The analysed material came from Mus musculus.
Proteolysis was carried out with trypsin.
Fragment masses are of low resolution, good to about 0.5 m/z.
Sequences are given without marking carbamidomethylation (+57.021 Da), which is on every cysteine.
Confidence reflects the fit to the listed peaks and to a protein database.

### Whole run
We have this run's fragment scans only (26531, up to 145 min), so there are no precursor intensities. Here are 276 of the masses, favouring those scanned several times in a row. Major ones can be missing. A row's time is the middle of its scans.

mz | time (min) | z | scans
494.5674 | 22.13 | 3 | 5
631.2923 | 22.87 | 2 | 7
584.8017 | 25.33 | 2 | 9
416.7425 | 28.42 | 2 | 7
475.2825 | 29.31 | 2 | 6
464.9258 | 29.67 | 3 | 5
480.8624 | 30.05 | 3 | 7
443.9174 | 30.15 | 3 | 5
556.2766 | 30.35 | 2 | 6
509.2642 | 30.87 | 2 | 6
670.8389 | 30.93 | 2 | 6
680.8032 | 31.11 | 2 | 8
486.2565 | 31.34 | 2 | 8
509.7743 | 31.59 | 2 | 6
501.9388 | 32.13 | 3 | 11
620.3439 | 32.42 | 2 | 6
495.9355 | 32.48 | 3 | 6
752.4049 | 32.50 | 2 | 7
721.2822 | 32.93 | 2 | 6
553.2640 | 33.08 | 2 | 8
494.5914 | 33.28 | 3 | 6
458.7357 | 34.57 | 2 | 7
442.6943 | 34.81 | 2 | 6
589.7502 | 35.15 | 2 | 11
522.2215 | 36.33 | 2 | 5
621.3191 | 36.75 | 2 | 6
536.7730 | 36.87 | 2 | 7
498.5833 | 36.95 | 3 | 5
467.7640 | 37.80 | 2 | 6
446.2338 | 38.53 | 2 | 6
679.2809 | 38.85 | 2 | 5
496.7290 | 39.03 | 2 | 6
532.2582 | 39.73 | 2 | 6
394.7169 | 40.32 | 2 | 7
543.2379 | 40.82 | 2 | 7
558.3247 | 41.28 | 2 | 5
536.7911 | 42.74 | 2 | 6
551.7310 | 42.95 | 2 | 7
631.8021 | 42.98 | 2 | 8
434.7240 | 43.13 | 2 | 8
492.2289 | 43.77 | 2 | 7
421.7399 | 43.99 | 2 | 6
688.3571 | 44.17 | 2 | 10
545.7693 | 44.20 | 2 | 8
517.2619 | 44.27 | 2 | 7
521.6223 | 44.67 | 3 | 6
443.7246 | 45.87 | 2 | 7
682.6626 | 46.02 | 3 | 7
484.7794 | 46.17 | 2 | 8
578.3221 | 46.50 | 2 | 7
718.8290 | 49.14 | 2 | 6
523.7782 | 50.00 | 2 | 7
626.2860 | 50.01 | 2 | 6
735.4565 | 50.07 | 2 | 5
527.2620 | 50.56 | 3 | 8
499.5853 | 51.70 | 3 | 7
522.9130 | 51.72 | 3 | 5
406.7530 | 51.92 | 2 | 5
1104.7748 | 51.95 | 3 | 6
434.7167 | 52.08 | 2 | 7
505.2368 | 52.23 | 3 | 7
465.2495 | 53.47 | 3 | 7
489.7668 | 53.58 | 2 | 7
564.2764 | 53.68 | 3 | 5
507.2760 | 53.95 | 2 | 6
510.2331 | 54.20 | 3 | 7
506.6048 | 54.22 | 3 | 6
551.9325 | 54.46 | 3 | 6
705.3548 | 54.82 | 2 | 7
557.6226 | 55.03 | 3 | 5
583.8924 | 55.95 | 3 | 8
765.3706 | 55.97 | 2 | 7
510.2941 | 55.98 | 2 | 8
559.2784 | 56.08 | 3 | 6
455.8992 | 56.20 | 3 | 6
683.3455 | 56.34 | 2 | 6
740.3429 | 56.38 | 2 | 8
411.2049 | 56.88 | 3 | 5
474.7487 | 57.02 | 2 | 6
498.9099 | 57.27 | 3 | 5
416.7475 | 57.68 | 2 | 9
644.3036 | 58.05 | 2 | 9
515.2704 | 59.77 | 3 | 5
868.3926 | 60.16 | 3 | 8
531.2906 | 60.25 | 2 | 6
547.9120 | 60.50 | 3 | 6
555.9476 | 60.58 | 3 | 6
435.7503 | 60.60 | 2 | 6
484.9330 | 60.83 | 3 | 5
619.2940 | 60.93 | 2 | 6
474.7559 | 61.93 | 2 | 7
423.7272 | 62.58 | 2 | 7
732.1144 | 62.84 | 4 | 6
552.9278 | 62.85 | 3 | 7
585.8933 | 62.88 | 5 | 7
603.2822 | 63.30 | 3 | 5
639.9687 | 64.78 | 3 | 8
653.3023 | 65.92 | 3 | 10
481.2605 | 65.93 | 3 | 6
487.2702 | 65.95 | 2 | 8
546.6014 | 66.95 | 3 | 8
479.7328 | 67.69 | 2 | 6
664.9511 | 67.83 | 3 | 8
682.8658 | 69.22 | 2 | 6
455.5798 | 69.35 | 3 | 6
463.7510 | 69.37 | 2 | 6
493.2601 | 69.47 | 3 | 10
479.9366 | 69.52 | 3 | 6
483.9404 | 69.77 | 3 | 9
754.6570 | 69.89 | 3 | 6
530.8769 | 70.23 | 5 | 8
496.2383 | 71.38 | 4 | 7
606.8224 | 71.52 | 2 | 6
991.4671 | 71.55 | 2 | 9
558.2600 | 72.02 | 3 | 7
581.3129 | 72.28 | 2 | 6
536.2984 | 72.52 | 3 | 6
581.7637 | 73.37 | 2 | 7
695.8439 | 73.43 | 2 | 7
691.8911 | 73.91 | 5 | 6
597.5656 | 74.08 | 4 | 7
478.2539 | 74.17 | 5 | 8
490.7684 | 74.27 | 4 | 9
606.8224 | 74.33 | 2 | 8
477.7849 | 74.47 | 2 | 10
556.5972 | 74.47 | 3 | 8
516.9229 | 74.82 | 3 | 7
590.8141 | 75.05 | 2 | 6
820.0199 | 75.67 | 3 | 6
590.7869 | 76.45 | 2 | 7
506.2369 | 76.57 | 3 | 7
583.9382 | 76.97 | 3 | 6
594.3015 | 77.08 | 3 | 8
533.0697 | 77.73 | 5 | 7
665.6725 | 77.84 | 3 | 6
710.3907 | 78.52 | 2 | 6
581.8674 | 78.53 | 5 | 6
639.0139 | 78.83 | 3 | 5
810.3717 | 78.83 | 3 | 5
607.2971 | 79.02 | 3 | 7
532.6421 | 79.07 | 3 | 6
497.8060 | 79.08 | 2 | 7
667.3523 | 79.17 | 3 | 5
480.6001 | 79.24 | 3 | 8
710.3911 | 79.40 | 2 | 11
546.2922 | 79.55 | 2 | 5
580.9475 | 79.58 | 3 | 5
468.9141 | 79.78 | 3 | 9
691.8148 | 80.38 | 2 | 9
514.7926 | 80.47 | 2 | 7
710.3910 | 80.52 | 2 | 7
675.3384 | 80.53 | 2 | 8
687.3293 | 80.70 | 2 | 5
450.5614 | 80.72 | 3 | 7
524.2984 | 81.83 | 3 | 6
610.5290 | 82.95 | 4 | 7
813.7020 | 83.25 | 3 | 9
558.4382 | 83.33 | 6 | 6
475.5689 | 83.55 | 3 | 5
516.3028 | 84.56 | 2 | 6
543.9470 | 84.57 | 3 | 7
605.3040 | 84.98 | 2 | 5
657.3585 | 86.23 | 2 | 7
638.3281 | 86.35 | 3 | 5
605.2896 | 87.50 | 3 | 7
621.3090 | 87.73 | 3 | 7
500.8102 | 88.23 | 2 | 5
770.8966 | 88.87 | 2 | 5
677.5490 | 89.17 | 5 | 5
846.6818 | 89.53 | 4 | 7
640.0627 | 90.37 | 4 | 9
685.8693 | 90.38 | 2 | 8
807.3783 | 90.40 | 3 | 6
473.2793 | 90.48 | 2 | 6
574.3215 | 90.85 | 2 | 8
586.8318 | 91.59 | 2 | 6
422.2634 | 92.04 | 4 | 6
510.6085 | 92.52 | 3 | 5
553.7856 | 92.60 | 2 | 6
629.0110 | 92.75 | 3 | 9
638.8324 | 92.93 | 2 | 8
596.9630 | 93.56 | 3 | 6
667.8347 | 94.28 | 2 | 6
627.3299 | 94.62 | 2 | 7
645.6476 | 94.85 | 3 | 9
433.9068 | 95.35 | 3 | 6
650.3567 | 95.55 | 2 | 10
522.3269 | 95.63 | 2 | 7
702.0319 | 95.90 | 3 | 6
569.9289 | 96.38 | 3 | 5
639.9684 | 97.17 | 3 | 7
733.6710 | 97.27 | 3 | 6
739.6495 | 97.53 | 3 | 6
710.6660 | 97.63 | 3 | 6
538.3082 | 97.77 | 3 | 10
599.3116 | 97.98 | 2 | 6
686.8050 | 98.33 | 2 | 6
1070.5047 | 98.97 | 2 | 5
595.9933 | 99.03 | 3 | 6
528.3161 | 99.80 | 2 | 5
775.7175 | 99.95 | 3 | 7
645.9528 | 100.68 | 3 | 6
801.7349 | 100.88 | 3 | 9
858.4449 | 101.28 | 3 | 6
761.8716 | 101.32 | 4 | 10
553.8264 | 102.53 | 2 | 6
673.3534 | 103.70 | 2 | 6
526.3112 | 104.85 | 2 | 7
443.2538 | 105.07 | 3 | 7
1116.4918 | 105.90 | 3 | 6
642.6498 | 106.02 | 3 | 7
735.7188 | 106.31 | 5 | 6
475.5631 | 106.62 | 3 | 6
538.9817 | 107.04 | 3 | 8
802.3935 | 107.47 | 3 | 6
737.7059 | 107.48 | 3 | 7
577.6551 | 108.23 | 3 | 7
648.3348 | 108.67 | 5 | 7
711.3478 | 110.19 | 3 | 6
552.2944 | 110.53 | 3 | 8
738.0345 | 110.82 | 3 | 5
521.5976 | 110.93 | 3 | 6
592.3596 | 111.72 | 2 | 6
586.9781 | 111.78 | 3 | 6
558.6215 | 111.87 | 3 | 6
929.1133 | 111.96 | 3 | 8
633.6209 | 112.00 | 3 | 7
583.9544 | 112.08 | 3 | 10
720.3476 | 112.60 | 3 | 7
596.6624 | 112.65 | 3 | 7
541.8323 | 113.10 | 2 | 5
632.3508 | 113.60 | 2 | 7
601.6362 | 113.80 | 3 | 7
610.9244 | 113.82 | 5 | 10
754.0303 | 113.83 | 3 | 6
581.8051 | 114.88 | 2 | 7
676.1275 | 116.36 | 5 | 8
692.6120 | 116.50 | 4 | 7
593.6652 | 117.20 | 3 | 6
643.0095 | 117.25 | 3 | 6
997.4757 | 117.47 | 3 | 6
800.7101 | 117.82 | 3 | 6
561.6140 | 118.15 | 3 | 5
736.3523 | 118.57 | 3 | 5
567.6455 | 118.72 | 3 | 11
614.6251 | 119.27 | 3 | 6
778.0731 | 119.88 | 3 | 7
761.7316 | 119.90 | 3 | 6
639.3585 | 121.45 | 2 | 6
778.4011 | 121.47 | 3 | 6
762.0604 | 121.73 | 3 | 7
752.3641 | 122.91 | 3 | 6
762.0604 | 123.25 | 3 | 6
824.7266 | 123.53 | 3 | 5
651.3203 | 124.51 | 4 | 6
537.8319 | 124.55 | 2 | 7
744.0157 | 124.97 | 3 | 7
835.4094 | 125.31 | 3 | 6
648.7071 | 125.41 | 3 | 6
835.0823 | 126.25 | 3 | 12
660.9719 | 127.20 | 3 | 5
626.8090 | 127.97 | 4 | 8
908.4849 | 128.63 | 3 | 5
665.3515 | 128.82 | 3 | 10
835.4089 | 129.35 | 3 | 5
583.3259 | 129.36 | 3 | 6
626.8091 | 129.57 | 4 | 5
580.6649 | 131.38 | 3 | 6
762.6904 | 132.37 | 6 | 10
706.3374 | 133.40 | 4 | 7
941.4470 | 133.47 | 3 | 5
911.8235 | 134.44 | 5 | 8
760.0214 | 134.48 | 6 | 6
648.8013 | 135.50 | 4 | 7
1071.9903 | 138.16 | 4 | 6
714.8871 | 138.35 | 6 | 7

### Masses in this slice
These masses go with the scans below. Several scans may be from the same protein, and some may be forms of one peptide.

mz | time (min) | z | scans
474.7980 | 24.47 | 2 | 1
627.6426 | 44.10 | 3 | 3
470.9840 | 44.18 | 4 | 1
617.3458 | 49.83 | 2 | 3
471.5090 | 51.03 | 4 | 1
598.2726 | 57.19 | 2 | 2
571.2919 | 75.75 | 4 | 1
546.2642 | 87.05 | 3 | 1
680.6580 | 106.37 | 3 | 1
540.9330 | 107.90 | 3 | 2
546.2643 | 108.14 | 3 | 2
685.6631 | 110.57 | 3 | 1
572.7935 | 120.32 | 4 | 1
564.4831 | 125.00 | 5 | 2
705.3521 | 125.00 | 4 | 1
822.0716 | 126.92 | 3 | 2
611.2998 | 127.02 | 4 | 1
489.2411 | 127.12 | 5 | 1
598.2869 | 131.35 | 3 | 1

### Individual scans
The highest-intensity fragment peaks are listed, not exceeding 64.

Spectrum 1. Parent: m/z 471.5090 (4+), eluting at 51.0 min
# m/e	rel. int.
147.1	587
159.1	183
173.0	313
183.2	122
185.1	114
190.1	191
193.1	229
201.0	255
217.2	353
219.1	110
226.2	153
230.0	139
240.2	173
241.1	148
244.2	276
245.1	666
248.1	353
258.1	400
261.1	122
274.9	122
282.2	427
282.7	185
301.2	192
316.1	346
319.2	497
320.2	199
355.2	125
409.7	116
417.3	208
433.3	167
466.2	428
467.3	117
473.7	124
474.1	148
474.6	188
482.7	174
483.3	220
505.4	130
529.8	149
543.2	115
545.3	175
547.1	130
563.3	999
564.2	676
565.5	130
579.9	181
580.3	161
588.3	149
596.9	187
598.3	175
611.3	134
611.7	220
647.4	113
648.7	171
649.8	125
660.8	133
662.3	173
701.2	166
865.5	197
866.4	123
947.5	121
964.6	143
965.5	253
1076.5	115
Suggested sequence: GAEVHRLSNEKVPFATK
Est. probability: 99%
Other contenders: none in contention
Ion assignments:
y5 563.3
y1 147.1
y3 319.2
y4 466.2
y5^2 282.2
b3 258.1
y2 248.1
y3-18 301.2
y5-18 545.3
b9^2 482.7
y6 662.3
b9 964.6
a3 230.0
b11^2 611.3
b12^2 660.8
y4 13C 467.3

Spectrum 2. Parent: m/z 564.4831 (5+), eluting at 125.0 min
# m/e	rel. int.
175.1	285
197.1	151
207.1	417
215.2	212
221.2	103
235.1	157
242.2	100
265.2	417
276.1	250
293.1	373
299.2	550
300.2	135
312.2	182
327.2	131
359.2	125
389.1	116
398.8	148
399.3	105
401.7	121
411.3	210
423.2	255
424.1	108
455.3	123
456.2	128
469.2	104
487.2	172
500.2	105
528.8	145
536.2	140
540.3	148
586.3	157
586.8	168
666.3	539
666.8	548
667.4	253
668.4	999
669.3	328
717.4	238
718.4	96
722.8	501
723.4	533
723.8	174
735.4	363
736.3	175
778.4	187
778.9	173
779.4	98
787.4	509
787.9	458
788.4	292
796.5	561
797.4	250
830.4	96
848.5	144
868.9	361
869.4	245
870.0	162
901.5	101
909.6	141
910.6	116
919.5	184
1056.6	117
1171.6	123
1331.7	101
Suggested sequence: FTKEAGTLAYYEICDFLKGAEVHR
Est. probability: 99%
Other contenders: none in contention
Ion assignments:
y6 668.4
y7 796.5
y11^2 666.3
y12^2 723.4
y13^2 787.4
b7 735.4
y14^2 868.9
y6 13C 669.3
y1 175.1
y7 13C 797.4
b7-18 717.4
y3 411.3
y13-18^2 or y7-18 778.4
b9 919.5
y2 312.2
b7 13C 736.3
y10^2 586.3
y7^2 398.8
y4 540.3
b8 848.5
y8 909.6
b3-18 or b7-18^2 359.2
y8^2 455.3
y10 1171.6
y9 1056.6
a2 221.2
y11 1331.7
b9-18 901.5

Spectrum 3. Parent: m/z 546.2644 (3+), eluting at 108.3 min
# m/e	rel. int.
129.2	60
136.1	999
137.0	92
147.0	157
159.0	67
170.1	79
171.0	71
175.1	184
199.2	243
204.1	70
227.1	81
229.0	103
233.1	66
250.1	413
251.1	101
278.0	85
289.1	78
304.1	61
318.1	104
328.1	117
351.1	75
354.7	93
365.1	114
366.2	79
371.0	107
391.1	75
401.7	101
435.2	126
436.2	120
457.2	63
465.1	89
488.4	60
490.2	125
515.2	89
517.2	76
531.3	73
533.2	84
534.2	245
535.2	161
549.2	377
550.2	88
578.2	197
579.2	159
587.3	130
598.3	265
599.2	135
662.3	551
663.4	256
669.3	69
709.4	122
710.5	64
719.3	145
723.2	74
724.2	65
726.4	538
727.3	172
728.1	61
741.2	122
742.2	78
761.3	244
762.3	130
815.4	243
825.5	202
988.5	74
Suggested sequence: YSNVNYAVQYM[Oxidation]IR
Est. probability: 99%
Other contenders: none in contention
Ion assignments:
Imm-Y 136.1
y5 726.4
y4 598.3
y6 825.5
b5 578.2
y1 175.1
y5 13C 727.3
y4 13C 599.2
y9^2 587.3
y3 435.2
b6 741.2
b3 365.1
b6^2 371.0
b2-18 233.1

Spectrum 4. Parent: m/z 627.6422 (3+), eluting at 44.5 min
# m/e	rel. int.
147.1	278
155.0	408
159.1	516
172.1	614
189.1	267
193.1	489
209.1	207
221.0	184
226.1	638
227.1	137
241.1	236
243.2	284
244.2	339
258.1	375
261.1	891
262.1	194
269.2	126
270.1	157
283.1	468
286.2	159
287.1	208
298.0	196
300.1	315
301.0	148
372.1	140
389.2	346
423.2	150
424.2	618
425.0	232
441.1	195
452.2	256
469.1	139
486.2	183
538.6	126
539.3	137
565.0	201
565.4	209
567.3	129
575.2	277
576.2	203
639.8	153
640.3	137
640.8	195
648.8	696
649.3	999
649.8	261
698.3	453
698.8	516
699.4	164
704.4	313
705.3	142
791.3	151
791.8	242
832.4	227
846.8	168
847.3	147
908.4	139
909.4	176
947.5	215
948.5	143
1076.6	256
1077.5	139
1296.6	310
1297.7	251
Suggested sequence: GNQWVGYEDKESVKNK
Est. probability: 99%
Other contenders: none in contention
Ion assignments:
y11^2 649.3
y2 261.1
b2 172.1
Imm-W 159.1
y12^2 698.8
b3-17 283.1
b2-17 155.0
y3 389.2
b3 300.1
y6 704.4
y11 1296.6
y2-18 243.2
y1 147.1
y5 575.2
y9 1076.6
y11 13C 1297.7
y13^2 791.8
y7 832.4
y8 947.5
b4 486.2
y11-18^2 639.8
y8 13C 948.5
y6 13C 705.3
b4-17 469.1
y9 13C 1077.5
y9^2 539.3
b5-18 567.3

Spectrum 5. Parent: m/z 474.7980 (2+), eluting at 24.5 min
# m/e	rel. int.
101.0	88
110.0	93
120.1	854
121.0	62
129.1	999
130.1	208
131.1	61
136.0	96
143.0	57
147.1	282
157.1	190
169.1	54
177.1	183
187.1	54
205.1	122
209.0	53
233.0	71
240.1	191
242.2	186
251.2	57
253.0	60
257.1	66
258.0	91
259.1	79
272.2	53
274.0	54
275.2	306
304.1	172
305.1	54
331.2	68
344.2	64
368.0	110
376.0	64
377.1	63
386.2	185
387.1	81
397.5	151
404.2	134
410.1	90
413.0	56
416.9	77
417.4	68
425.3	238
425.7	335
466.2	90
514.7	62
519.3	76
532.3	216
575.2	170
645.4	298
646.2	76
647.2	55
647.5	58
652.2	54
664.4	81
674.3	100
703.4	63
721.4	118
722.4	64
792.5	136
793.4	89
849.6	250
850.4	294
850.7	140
Suggested sequence: VGFLKEKK
Est. probability: 99%
Other contenders: none in contention
Ion assignments:
a2 129.1
Imm-F 120.1
y7^2 425.7
y2 275.2
y5 645.4
y1 147.1
y7 849.6
y4 532.3
b2 157.1
y3-18 386.2
b3 304.1
y6 792.5
y3 404.2
b6 674.3
y6 13C 793.4
b4 417.4
y2-18 257.1

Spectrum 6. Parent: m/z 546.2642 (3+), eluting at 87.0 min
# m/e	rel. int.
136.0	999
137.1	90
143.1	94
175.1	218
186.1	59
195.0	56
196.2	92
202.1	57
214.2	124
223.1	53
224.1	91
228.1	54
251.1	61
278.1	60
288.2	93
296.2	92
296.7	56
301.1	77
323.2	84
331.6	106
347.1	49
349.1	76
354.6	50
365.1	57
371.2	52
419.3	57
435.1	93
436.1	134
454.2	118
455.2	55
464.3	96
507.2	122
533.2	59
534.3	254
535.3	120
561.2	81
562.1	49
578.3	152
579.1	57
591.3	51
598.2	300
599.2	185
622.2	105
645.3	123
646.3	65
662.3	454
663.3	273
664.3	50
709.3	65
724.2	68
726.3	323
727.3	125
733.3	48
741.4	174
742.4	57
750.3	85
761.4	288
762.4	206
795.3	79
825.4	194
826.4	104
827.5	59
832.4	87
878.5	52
The same precursor as scan 3, but 21 min earlier. Shared peaks include scan 3's b5, b6, b6^2, y1, y3, y4, y5 and y6.
Suggested sequence: YSNVNYAVQYM[Oxidation]IR
Est. probability: 99%
Other contenders: none in contention
Ion assignments:
Imm-Y 136.0
y5 726.3
y4 598.2
y1 175.1
y6 825.4
b6 741.4
b5 578.3
y5 13C 727.3
y6 13C 826.4
b4 464.3
y3 435.1
y2 288.2
b5-17 561.2
y5-17 709.3
b2 251.1
b6 13C 742.4
b3 365.1
a2 223.1
b6^2 371.2
b3-18 347.1

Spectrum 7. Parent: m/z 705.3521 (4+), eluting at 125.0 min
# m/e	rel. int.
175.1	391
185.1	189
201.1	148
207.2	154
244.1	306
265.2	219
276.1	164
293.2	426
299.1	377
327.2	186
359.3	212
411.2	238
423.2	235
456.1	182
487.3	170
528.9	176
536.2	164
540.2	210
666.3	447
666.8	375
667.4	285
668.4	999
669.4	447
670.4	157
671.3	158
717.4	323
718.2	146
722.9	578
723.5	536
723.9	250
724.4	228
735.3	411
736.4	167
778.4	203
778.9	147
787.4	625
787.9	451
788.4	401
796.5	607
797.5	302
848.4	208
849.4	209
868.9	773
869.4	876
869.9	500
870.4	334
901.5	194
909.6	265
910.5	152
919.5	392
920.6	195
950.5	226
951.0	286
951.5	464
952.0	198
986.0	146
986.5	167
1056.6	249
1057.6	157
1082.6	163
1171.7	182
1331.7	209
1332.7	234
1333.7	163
The same neutral mass as scan 2, at another charge and at about the same time. The peaks in common include that scan's y8, y9, y10, y11, y11^2, y12^2, y13^2 and y14^2.
Suggested sequence: FTKEAGTLAYYEICDFLKGAEVHR
Est. probability: 99%
Other contenders: none in contention
Ion assignments:
y6 668.4
y14^2 869.4
y13^2 787.4
y7 796.5
y12^2 722.9
y11^2 666.3
y6 13C 669.4
b7 735.3
b9 919.5
y1 175.1
b7-18 717.4
y7 13C 797.5
y8 909.6
y9 1056.6
y3 411.2
y15^2 950.5
b3-18 or b7-18^2 359.3
y4 540.2
y11 1331.7
b8 848.4
y13-18^2 or y7-18 778.4
b9 13C 920.6
b9-18 901.5
y10 1171.7
y9^2 528.9
b7 13C 736.4
b10 1082.6
y9 13C 1057.6
y8 13C 910.5
y16^2 986.0

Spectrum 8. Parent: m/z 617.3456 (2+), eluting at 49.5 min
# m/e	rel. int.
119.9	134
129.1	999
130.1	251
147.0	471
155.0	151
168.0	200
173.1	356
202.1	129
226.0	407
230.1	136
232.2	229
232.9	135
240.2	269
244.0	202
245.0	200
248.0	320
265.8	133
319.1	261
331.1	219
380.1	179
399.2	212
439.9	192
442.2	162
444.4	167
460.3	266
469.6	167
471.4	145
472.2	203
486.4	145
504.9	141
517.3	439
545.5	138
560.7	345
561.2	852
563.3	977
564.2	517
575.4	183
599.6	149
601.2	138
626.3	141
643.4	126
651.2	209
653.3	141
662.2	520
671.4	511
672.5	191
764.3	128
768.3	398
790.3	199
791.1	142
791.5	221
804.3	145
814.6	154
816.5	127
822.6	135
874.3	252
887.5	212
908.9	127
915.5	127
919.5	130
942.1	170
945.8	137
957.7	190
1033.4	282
Relative to scan 1, the neutral mass is about 649.33 Da lighter. Shared peaks include scan 1's y1, y2, y3, y5 and y6.
Suggested sequence: LSNEKVPFATK
Est. probability: 99%
Other contenders: none in contention
Ion assignments:
y5 563.3
y10^2 561.2
y6 662.2
y1 147.0
y9^2 517.3
b7 768.3
a2 173.1
y2 248.0
y9 1033.4
y8^2 460.3
y3 319.1
y7 790.3
b6-18 653.3
y2-18 230.1
Imm-F 119.9
y8 919.5
b8 915.5

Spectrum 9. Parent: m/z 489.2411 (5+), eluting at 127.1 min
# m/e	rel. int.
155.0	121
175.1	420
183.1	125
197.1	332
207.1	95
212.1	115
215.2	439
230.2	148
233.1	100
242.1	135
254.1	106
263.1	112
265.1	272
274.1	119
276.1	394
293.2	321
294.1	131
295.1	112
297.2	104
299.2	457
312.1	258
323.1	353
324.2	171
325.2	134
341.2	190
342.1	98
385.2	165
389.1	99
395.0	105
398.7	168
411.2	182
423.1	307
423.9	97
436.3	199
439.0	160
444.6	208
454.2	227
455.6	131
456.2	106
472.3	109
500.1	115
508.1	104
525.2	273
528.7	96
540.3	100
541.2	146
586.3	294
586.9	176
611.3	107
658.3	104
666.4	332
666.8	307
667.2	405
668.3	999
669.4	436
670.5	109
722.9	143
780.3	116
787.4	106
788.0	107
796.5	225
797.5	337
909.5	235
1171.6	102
Compared with scan 2, the neutral mass is about 376.21 Da lighter. Recurring here: that scan's y7, y7^2, y8, y10, y10^2, y11^2, y12^2 and y13^2. Shifted by that mass: that scan's b8 to 472.3 (b5 here).
Suggested sequence: EAGTLAYYEICDFLKGAEVHR
Est. probability: 99%
Other contenders: none in contention
Ion assignments:
y6 668.3
y6 13C 669.4
y1 175.1
y11^2 666.4
y10^2 586.3
y2 312.1
y8 909.5
b5-18 454.2
y7 796.5
b4-18 341.2
y3 411.2
y7^2 398.7
a3 230.2
y12^2 722.9
b2-18 183.1
b5 472.3
y5 611.3
y13^2 787.4
y10 1171.6
y4 540.3

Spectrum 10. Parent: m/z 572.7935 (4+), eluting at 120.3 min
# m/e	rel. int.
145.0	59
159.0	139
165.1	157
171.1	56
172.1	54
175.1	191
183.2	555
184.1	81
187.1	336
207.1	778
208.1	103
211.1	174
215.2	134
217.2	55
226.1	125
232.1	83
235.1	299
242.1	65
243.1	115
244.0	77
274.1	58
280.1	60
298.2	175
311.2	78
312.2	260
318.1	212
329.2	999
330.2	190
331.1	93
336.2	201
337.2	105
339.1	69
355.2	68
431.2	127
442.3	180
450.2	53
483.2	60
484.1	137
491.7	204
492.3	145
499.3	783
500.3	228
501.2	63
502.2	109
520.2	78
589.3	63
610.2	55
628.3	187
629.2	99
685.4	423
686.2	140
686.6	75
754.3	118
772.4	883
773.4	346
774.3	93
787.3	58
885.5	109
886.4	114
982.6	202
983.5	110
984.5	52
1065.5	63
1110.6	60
Suggested sequence: SFTLASSENQLGAPISGEGLPGR
Est. probability: 99%
Other contenders: none in contention
Ion assignments:
y3 329.2
y8 772.4
y5 499.3
a2 207.1
y7 685.4
y8 13C 773.4
b2 235.1
y3-17 312.2
y5 13C 500.3
b3-18 318.1
y10^2 491.7
y10 982.6
b3 336.2
y1 175.1
y6 628.3
y4 442.3
y3^2 165.1
y7 13C 686.2
y2-17 215.2
b4-18 431.2
y8-18 754.3
b18-18^2 886.4
y10 13C 983.5
y9 885.5
b5-18 502.2
y6 13C 629.2
y2 232.1
b5 520.2
y3-18 311.2
b6-18 589.3
b10 1065.5
y12 1110.6
b2-18 217.2

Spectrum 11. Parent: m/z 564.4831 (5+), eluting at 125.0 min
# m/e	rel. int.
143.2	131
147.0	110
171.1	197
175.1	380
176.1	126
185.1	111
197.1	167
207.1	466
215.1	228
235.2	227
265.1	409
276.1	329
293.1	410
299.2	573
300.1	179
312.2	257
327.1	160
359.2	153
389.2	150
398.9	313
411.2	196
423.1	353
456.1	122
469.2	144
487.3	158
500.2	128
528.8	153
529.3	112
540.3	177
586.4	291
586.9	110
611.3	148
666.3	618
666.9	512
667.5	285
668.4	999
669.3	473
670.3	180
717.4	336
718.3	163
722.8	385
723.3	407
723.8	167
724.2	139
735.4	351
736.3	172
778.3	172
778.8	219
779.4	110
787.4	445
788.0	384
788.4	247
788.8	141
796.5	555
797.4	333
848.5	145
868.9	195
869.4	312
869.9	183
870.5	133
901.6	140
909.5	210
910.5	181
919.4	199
Same precursor as scan 2 and at about the same time. The peaks in common include that scan's y7, y7^2, y8, y10^2, y11^2, y12^2, y13^2 and y14^2.
Suggested sequence: FTKEAGTLAYYEICDFLKGAEVHR
Est. probability: 99%
Other contenders: none in contention
Ion assignments:
y6 668.4
y11^2 666.3
y7 796.5
y6 13C 669.3
y13^2 787.4
y12^2 723.3
y1 175.1
b7 735.4
b7-18 717.4
y7 13C 797.4
y7^2 398.9
y10^2 586.4
y2 312.2
y8 909.5
b9 919.4
y3 411.2
y14^2 868.9
y4 540.3
b7 13C 736.3
y9^2 528.8
b3-18 359.2
y5 611.3
b8 848.5

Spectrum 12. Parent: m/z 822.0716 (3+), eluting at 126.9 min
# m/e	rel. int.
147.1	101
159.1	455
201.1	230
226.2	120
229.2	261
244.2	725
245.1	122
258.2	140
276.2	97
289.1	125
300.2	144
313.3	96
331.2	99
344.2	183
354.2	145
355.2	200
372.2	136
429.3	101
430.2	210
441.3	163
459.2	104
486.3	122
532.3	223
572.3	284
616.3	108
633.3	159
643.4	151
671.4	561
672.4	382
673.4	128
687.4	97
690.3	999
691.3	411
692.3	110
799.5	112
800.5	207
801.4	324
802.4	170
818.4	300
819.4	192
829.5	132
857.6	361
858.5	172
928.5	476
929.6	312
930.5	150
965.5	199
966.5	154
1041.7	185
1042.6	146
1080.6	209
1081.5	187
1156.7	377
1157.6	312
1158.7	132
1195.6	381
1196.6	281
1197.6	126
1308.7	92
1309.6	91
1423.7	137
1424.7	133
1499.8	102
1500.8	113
Suggested sequence: KLAGAMVWALDLDDFQGTCQPK
Est. probability: 99%
Other contenders: none in contention
Ion assignments:
y6 690.3
y2 244.2
b7 671.4
b9 928.5
Imm-W 159.1
y6 13C 691.3
y10 1195.6
b11 1156.7
b8 857.6
y7-17 801.4
b9 13C 929.6
b11 13C 1157.6
y7 818.4
b6 572.3
y10 13C 1196.6
y4 532.3
y9 1080.6
y7-18 800.5
y3-17 355.2
y8 965.5
y7 13C 819.4
b10 1041.7
b8 13C 858.5
y7-17 13C 802.4
b5 441.3
y5 633.3
y8 13C 966.5
a7 643.4
b10 13C 1042.6
y3-18 354.2
y12 1423.7
y3 372.2
y12 13C 1424.7
a8 829.5
y2-18 226.2
b14 13C 1500.8
y5-17 616.3
b14 1499.8
y1 147.1
b8^2 429.3
b3 313.3
y11 1308.7
y11 13C 1309.6

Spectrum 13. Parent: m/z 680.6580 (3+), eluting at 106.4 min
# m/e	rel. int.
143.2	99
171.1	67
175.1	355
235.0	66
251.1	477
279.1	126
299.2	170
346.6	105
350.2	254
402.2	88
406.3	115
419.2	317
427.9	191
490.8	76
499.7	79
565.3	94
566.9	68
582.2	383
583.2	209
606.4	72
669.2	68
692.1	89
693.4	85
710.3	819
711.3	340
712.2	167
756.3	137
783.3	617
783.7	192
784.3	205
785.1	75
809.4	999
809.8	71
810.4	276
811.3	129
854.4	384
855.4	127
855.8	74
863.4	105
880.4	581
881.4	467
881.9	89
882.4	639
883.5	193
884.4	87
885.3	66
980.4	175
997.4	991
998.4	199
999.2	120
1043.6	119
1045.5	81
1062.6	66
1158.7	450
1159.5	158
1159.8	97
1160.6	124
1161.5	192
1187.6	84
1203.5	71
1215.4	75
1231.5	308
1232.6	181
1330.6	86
Suggested sequence: FDRYSNVN[Deamidated]YAVQYMIR
Est. probability: 85%
Other contenders: FDRYSN[Deamidated]VNYAVQYMIR 15%
Localization is not certain.
Ion assignments under the best match:
y6 809.4
b8 997.4
y5 710.3
b7 882.4
b6 783.3
y7 880.4
y9 1158.7
a7 854.4
y4 or b4 582.2
y1 175.1
y5 13C 711.3
y3 or b3 419.2
b10 1231.5
b8 13C 998.4
b7 13C 883.5
b10 13C 1232.6
y9 13C 1159.5
y8 1043.6
y7-17 863.4
y4-17 or b4-17 565.3
b3-17 or y3-17 402.2
b11 1330.6
b8^2 499.7
a10 1203.5
b5 669.2
a2 235.0

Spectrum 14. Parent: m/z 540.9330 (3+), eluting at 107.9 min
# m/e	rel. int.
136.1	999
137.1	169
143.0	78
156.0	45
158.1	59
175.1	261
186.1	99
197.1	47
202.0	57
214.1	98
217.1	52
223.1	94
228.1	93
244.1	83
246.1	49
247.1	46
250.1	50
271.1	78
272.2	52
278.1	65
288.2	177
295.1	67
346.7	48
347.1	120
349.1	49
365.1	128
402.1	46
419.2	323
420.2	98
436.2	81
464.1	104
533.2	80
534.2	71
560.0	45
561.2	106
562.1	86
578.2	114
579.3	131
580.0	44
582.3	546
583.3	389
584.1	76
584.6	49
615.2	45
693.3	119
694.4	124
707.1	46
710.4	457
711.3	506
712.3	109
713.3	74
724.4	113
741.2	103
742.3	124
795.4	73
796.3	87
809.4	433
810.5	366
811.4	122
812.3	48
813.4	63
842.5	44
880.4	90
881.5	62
Compared with scan 6, the neutral mass is about 15.99 Da lighter. Shared peaks include scan 6's b3, b4, b5, b6, y1 and y2. Moved by the same mass: that scan's y3 to 419.2, y4 to 582.3, y5 to 710.4, y6 to 809.4.
Suggested sequence: YSNVNYAVQYMIR
Est. probability: 99%
Other contenders: none in contention
Ion assignments:
Imm-Y 136.1
y4 582.3
y5 710.4
y6 809.4
y3 419.2
y1 175.1
y2 288.2
y9^2 579.3
b3 365.1
b3-18 347.1
y5-17 693.3
b5 578.2
b5-17 561.2
b4 464.1
b6 741.2
y3 13C 420.2
a2 223.1
y7 880.4
a4 436.2
y2-17 271.1
y7 13C 881.5
y1-17 158.1

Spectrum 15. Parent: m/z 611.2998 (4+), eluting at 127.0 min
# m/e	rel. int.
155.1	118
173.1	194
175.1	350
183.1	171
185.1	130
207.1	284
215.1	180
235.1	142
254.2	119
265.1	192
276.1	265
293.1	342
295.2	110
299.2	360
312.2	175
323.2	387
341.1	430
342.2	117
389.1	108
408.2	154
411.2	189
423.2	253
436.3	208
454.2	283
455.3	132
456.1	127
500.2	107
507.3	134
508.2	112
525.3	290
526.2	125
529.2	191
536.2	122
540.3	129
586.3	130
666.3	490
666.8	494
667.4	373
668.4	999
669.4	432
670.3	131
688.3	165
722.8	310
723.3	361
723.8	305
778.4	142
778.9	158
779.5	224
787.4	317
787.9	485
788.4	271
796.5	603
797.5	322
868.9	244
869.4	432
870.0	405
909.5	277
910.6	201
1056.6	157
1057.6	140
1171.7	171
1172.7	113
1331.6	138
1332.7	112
Same neutral mass as scan 9, at another charge and at about the same time. Recurring here: scan 9's y6, y7, y8, y10, y10^2, y11^2, y12^2 and y13^2.
Suggested sequence: EAGTLAYYEICDFLKGAEVHR
Est. probability: 99%
Other contenders: none in contention
Ion assignments:
y6 668.4
y7 796.5
y11^2 666.8
b8 869.4
y6 13C 669.4
b4-18 341.1
y12^2 723.3
y1 175.1
y7 13C 797.5
y13^2 787.4
b6-18 or y13^3 525.3
b5-18 454.2
y8 909.5
y14^2 868.9
y7-17 779.5
y8 13C 910.6
a2 173.1
y3 411.2
y2 312.2
y10 1171.7
b2-18 183.1
b7-18 688.3
y9 1056.6
y13-18^2 or y7-18 778.4
y11 1331.6
y10^2 586.3
y4 540.3
y10 13C 1172.7
y11 13C 1332.7
y2-17 295.2

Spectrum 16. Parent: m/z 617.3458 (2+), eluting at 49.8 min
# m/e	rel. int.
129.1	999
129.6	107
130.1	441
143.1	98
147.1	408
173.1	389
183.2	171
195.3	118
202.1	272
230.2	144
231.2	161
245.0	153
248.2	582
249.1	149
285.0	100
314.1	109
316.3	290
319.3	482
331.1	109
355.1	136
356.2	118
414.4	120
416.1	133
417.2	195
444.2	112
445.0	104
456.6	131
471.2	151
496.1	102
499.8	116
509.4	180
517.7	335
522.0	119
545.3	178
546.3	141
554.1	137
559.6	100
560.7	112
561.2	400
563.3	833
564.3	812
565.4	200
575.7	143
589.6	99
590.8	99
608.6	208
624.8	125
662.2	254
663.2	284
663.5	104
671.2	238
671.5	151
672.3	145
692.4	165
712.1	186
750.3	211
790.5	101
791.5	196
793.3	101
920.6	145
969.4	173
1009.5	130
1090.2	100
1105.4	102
The same precursor as scan 8 and at about the same time. The peaks in common include that scan's y1, y2, y3, y5, y6, y7, y9^2 and y10^2.
Suggested sequence: LSNEKVPFATK
Est. probability: 99%
Other contenders: none in contention
Ion assignments:
y1-18 129.1
y5 563.3
y2 248.2
y3 319.3
y1 147.1
y10^2 561.2
a2 173.1
y9^2 517.7
y6 662.2
b6 671.2
precursor-18^2 608.6
y2-17 231.2
y2-18 230.2
a4 416.1
b4 444.2
y7 790.5

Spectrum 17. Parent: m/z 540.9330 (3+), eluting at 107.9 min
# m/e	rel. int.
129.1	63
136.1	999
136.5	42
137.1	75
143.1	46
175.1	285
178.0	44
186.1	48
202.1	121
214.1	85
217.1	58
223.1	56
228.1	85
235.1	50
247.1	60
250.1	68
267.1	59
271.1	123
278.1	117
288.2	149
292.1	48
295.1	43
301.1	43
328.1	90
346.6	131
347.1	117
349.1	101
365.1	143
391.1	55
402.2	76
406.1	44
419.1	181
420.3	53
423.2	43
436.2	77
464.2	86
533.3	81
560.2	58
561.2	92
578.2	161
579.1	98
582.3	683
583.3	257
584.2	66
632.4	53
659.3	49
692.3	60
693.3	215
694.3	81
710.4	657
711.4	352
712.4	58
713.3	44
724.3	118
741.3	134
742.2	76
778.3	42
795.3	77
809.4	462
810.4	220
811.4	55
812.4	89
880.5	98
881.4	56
Same precursor as scan 14 and at about the same time. The peaks in common include scan 14's b6, y1, y2, y3, y4, y5, y6 and y7.
Suggested sequence: YSNVNYAVQYMIR
Est. probability: 99%
Other contenders: none in contention
Ion assignments:
Imm-Y 136.1
y4 582.3
y5 710.4
y6 809.4
y5 13C 711.4
y1 175.1
y4 13C 583.3
y6 13C 810.4
y5-17 693.3
y3 419.1
b5 578.2
y2 288.2
b3 365.1
b6 741.3
y2-17 271.1
b12^2 or b6-17 724.3
b3-18 347.1
y7 880.5
b5-17 561.2
b7 812.4
b4 464.2
y5-17 13C 694.3
b7-17 795.3
a4 436.2
y3-17 402.2
b6 13C 742.2
y5-18 692.3
b5-18 560.2
y7 13C 881.4
a2 223.1
y3 13C 420.3

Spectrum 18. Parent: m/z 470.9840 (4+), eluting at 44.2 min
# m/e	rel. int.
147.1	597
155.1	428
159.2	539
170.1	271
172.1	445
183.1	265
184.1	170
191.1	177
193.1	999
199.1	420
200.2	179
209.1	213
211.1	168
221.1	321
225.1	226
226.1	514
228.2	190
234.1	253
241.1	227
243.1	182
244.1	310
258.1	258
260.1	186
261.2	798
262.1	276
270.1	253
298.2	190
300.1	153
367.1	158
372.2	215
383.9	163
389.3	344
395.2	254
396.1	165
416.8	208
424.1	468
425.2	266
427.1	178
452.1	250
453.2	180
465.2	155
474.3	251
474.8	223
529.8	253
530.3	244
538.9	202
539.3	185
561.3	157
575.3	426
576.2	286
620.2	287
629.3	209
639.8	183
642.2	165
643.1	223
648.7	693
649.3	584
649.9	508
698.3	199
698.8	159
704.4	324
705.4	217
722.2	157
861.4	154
The same neutral mass as scan 4, in a different charge state and at about the same time. The peaks in common include that scan's b3, y1, y2, y3, y5, y6, y9^2 and y12^2.
Suggested sequence: GNQWVGYEDKESVKNK
Est. probability: 99%
Other contenders: none in contention
Ion assignments:
y2 261.2
y11^2 648.7
y1 147.1
Imm-W 159.2
b2 172.1
b2-17 155.1
y5 575.3
y3 389.3
y6 704.4
y10^2 620.2
y8^2 474.3
y3-17 372.2
y7^2 416.8
y9^2 538.9
y12^2 698.3
y2-18 243.1
b6 642.2
b3 300.1

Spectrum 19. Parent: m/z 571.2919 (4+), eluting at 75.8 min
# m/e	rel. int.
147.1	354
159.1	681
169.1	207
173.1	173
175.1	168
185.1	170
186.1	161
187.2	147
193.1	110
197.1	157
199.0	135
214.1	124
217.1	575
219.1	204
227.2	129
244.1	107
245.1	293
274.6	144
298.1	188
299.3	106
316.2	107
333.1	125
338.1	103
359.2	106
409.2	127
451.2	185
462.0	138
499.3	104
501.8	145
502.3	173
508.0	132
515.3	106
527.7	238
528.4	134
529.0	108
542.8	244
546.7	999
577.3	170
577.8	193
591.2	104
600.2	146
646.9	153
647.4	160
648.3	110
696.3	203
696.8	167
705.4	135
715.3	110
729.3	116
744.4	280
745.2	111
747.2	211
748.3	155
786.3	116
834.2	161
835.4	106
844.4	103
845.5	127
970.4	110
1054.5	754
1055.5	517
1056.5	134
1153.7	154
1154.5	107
Suggested sequence: VPFATKGNQWVGYEDKESVK
Est. probability: 99%
Other contenders: none in contention
Ion assignments:
y9 1054.5
Imm-W 159.1
y9 13C 1055.5
y1 147.1
a2 169.1
y18^3 696.3
y10^2 577.8
y7 834.2
b2 197.1
y10 1153.7
y6 705.4
y3 333.1
y17^2 970.4
a3 or y3-17 316.2
y10 13C 1154.5

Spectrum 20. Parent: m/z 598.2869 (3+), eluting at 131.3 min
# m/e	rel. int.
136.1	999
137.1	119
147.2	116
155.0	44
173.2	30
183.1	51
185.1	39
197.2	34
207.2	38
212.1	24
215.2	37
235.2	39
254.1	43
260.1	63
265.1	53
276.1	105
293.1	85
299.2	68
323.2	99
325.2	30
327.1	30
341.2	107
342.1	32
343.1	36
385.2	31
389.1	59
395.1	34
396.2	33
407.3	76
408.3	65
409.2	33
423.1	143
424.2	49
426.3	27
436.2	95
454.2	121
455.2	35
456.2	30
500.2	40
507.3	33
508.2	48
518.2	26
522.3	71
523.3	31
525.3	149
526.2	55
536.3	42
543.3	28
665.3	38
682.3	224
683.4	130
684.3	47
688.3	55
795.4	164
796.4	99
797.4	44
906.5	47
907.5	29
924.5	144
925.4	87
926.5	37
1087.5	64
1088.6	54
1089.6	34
Relative to scan 9, this peptide measures about 649.33 Da lighter. Moved by the same mass: scan 9's y7 to 147.2 (y1 here), y8 to 260.1 (y2 here), y10 to 522.3 (y4 here).
Suggested sequence: EAGTLAYYEICDFLK
Est. probability: 99%
Other contenders: none in contention
Ion assignments:
Imm-Y 136.1
y5 682.3
y6 795.4
b6-18 525.3
y7 924.5
y5 13C 683.4
y1 147.2
b4-18 341.2
y6 13C 796.4
y7 13C 925.4
y3 407.3
y4 522.3
y8 1087.5
y2 260.1
b6-18 13C 526.2
b7-18 688.3
y8 13C 1088.6
b2-18 183.1
y7-18 906.5
y4 13C 523.3
a2 173.2
b6 543.3

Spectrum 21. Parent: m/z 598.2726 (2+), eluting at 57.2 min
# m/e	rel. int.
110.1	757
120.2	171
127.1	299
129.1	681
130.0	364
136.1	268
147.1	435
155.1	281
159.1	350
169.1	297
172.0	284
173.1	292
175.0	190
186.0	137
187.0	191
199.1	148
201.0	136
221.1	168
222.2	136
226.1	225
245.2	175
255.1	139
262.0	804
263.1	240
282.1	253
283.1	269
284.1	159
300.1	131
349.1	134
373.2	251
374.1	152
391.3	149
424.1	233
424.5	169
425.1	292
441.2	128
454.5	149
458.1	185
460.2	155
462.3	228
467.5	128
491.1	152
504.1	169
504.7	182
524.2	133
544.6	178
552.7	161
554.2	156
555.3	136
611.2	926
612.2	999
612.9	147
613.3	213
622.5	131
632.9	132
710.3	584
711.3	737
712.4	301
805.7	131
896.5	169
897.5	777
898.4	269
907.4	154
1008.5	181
Against scan 4, the neutral mass is about 685.37 Da lighter. The peaks in common include that scan's b2, b3 and y1. Shifted by that mass: that scan's y8 to 262.0 (y2 here), y11 to 611.2 (y5 here).
Suggested sequence: GNQWVGYEDK
Est. probability: 99%
Other contenders: none in contention
Ion assignments:
y5 611.2
y2 262.0
y1-18 129.1
y6 710.3
y1 147.1
Imm-W 159.1
b2 172.0
b2-17 155.1
b3-17 283.1
Imm-Y 136.1
b3-18 282.1
a4 458.1
y7 896.5
y4 554.2
b3 300.1

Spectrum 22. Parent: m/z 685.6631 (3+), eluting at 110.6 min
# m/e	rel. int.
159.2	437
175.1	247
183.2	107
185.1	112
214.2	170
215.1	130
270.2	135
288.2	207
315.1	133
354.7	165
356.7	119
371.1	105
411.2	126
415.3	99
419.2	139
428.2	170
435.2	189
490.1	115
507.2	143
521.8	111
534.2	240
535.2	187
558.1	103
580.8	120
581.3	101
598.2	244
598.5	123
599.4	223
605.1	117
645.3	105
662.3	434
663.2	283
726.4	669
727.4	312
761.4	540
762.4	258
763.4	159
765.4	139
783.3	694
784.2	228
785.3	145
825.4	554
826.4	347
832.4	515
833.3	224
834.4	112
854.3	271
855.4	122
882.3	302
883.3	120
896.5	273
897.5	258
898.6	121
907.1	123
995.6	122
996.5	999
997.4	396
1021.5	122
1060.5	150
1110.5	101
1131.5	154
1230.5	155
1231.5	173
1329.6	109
Relative to scan 3, this peptide measures about 418.20 Da heavier. The peaks in common include that scan's y1, y3, y4, y5 and y6. Shifted by that mass: that scan's b3 to 783.3 (b6 here), b5 to 996.5 (b8 here).
Suggested sequence: FDRYSNVNYAVQYM[Oxidation]IR
Est. probability: 99%
Other contenders: none in contention
Ion assignments:
b8 996.5
b6 783.3
y5 726.4
y6 825.4
b8 13C 997.4
y6 13C 826.4
y5 13C 727.4
b7 882.3
y7 896.5
y1 175.1
y4 598.2
b6 13C 784.2
y2 288.2
y3 435.2
b10 1230.5
b3 419.2
b6-18 765.4
b7 13C 883.3
b11 1329.6
y4-17 581.3

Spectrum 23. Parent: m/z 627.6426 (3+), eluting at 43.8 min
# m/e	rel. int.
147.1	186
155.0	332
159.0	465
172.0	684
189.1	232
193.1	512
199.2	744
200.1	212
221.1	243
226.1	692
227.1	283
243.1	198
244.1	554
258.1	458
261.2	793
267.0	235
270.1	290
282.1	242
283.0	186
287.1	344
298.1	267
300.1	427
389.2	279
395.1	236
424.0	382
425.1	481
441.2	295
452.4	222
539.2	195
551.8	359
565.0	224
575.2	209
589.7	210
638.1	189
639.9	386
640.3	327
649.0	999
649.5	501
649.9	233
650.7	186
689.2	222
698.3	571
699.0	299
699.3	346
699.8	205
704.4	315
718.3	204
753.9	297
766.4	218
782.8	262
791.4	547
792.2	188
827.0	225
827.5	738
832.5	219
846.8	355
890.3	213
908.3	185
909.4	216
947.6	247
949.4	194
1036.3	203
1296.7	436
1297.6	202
The same neutral mass as scan 18, in a different charge state and at about the same time. Recurring here: scan 18's b3, y1, y2, y3, y6, y9^2, y11^2 and y12^2.
Suggested sequence: GNQWVGYEDKESVKNK
Est. probability: 99%
Other contenders: none in contention
Ion assignments:
y11^2 649.0
y2 261.2
b2 172.0
y12^2 698.3
y13^2 791.4
Imm-W 159.0
y11 1296.7
b3 300.1
b2-17 155.0
y6 704.4
y3 389.2
y8 947.6
b3-18 282.1
y7 832.5
b10^2 589.7
y11 13C 1297.6
y2-18 243.1
y9^2 539.2
y1 147.1

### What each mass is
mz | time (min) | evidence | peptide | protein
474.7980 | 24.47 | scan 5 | VGFLKEKK | Chi3l1
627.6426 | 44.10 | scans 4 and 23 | GNQWVGYEDKESVKNK | Chi3l1
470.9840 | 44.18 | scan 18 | GNQWVGYEDKESVKNK | Chi3l1
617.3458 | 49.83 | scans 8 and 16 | LSNEKVPFATK | Chi3l1
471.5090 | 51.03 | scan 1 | GAEVHRLSNEKVPFATK | Chi3l1
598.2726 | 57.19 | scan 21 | GNQWVGYEDK | Chi3l1
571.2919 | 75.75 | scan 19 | VPFATKGNQWVGYEDKESVK | Chi3l1
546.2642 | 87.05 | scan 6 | YSNVNYAVQYM[Oxidation]IR | Chi3l1
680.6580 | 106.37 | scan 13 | FDRYSNVN[Deamidated]YAVQYMIR (site uncertain) | Chi3l1
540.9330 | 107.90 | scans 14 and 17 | YSNVNYAVQYMIR | Chi3l1
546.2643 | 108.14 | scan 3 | YSNVNYAVQYM[Oxidation]IR | Chi3l1
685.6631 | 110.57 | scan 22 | FDRYSNVNYAVQYM[Oxidation]IR | Chi3l1
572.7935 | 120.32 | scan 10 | SFTLASSENQLGAPISGEGLPGR | Chi3l1
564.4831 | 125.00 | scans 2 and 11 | FTKEAGTLAYYEICDFLKGAEVHR | Chi3l1
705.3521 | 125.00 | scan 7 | FTKEAGTLAYYEICDFLKGAEVHR | Chi3l1
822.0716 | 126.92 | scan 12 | KLAGAMVWALDLDDFQGTCQPK | Chi3l1
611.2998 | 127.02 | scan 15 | EAGTLAYYEICDFLKGAEVHR | Chi3l1
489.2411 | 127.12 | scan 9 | EAGTLAYYEICDFLKGAEVHR | Chi3l1
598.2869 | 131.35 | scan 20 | EAGTLAYYEICDFLK | Chi3l1

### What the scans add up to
- Scans 1, 2, 3, 4, 5, 6, 7, 8, 9, 10, 11, 12, 13, 14, 15, 16, 17, 18, 19, 20, 21, 22 and 23: 13 peptides of Chitinase-3-like protein 1 (Chi3l1, Q61362). These scans cover residues 240-255 and 273-375 of its 389 residues.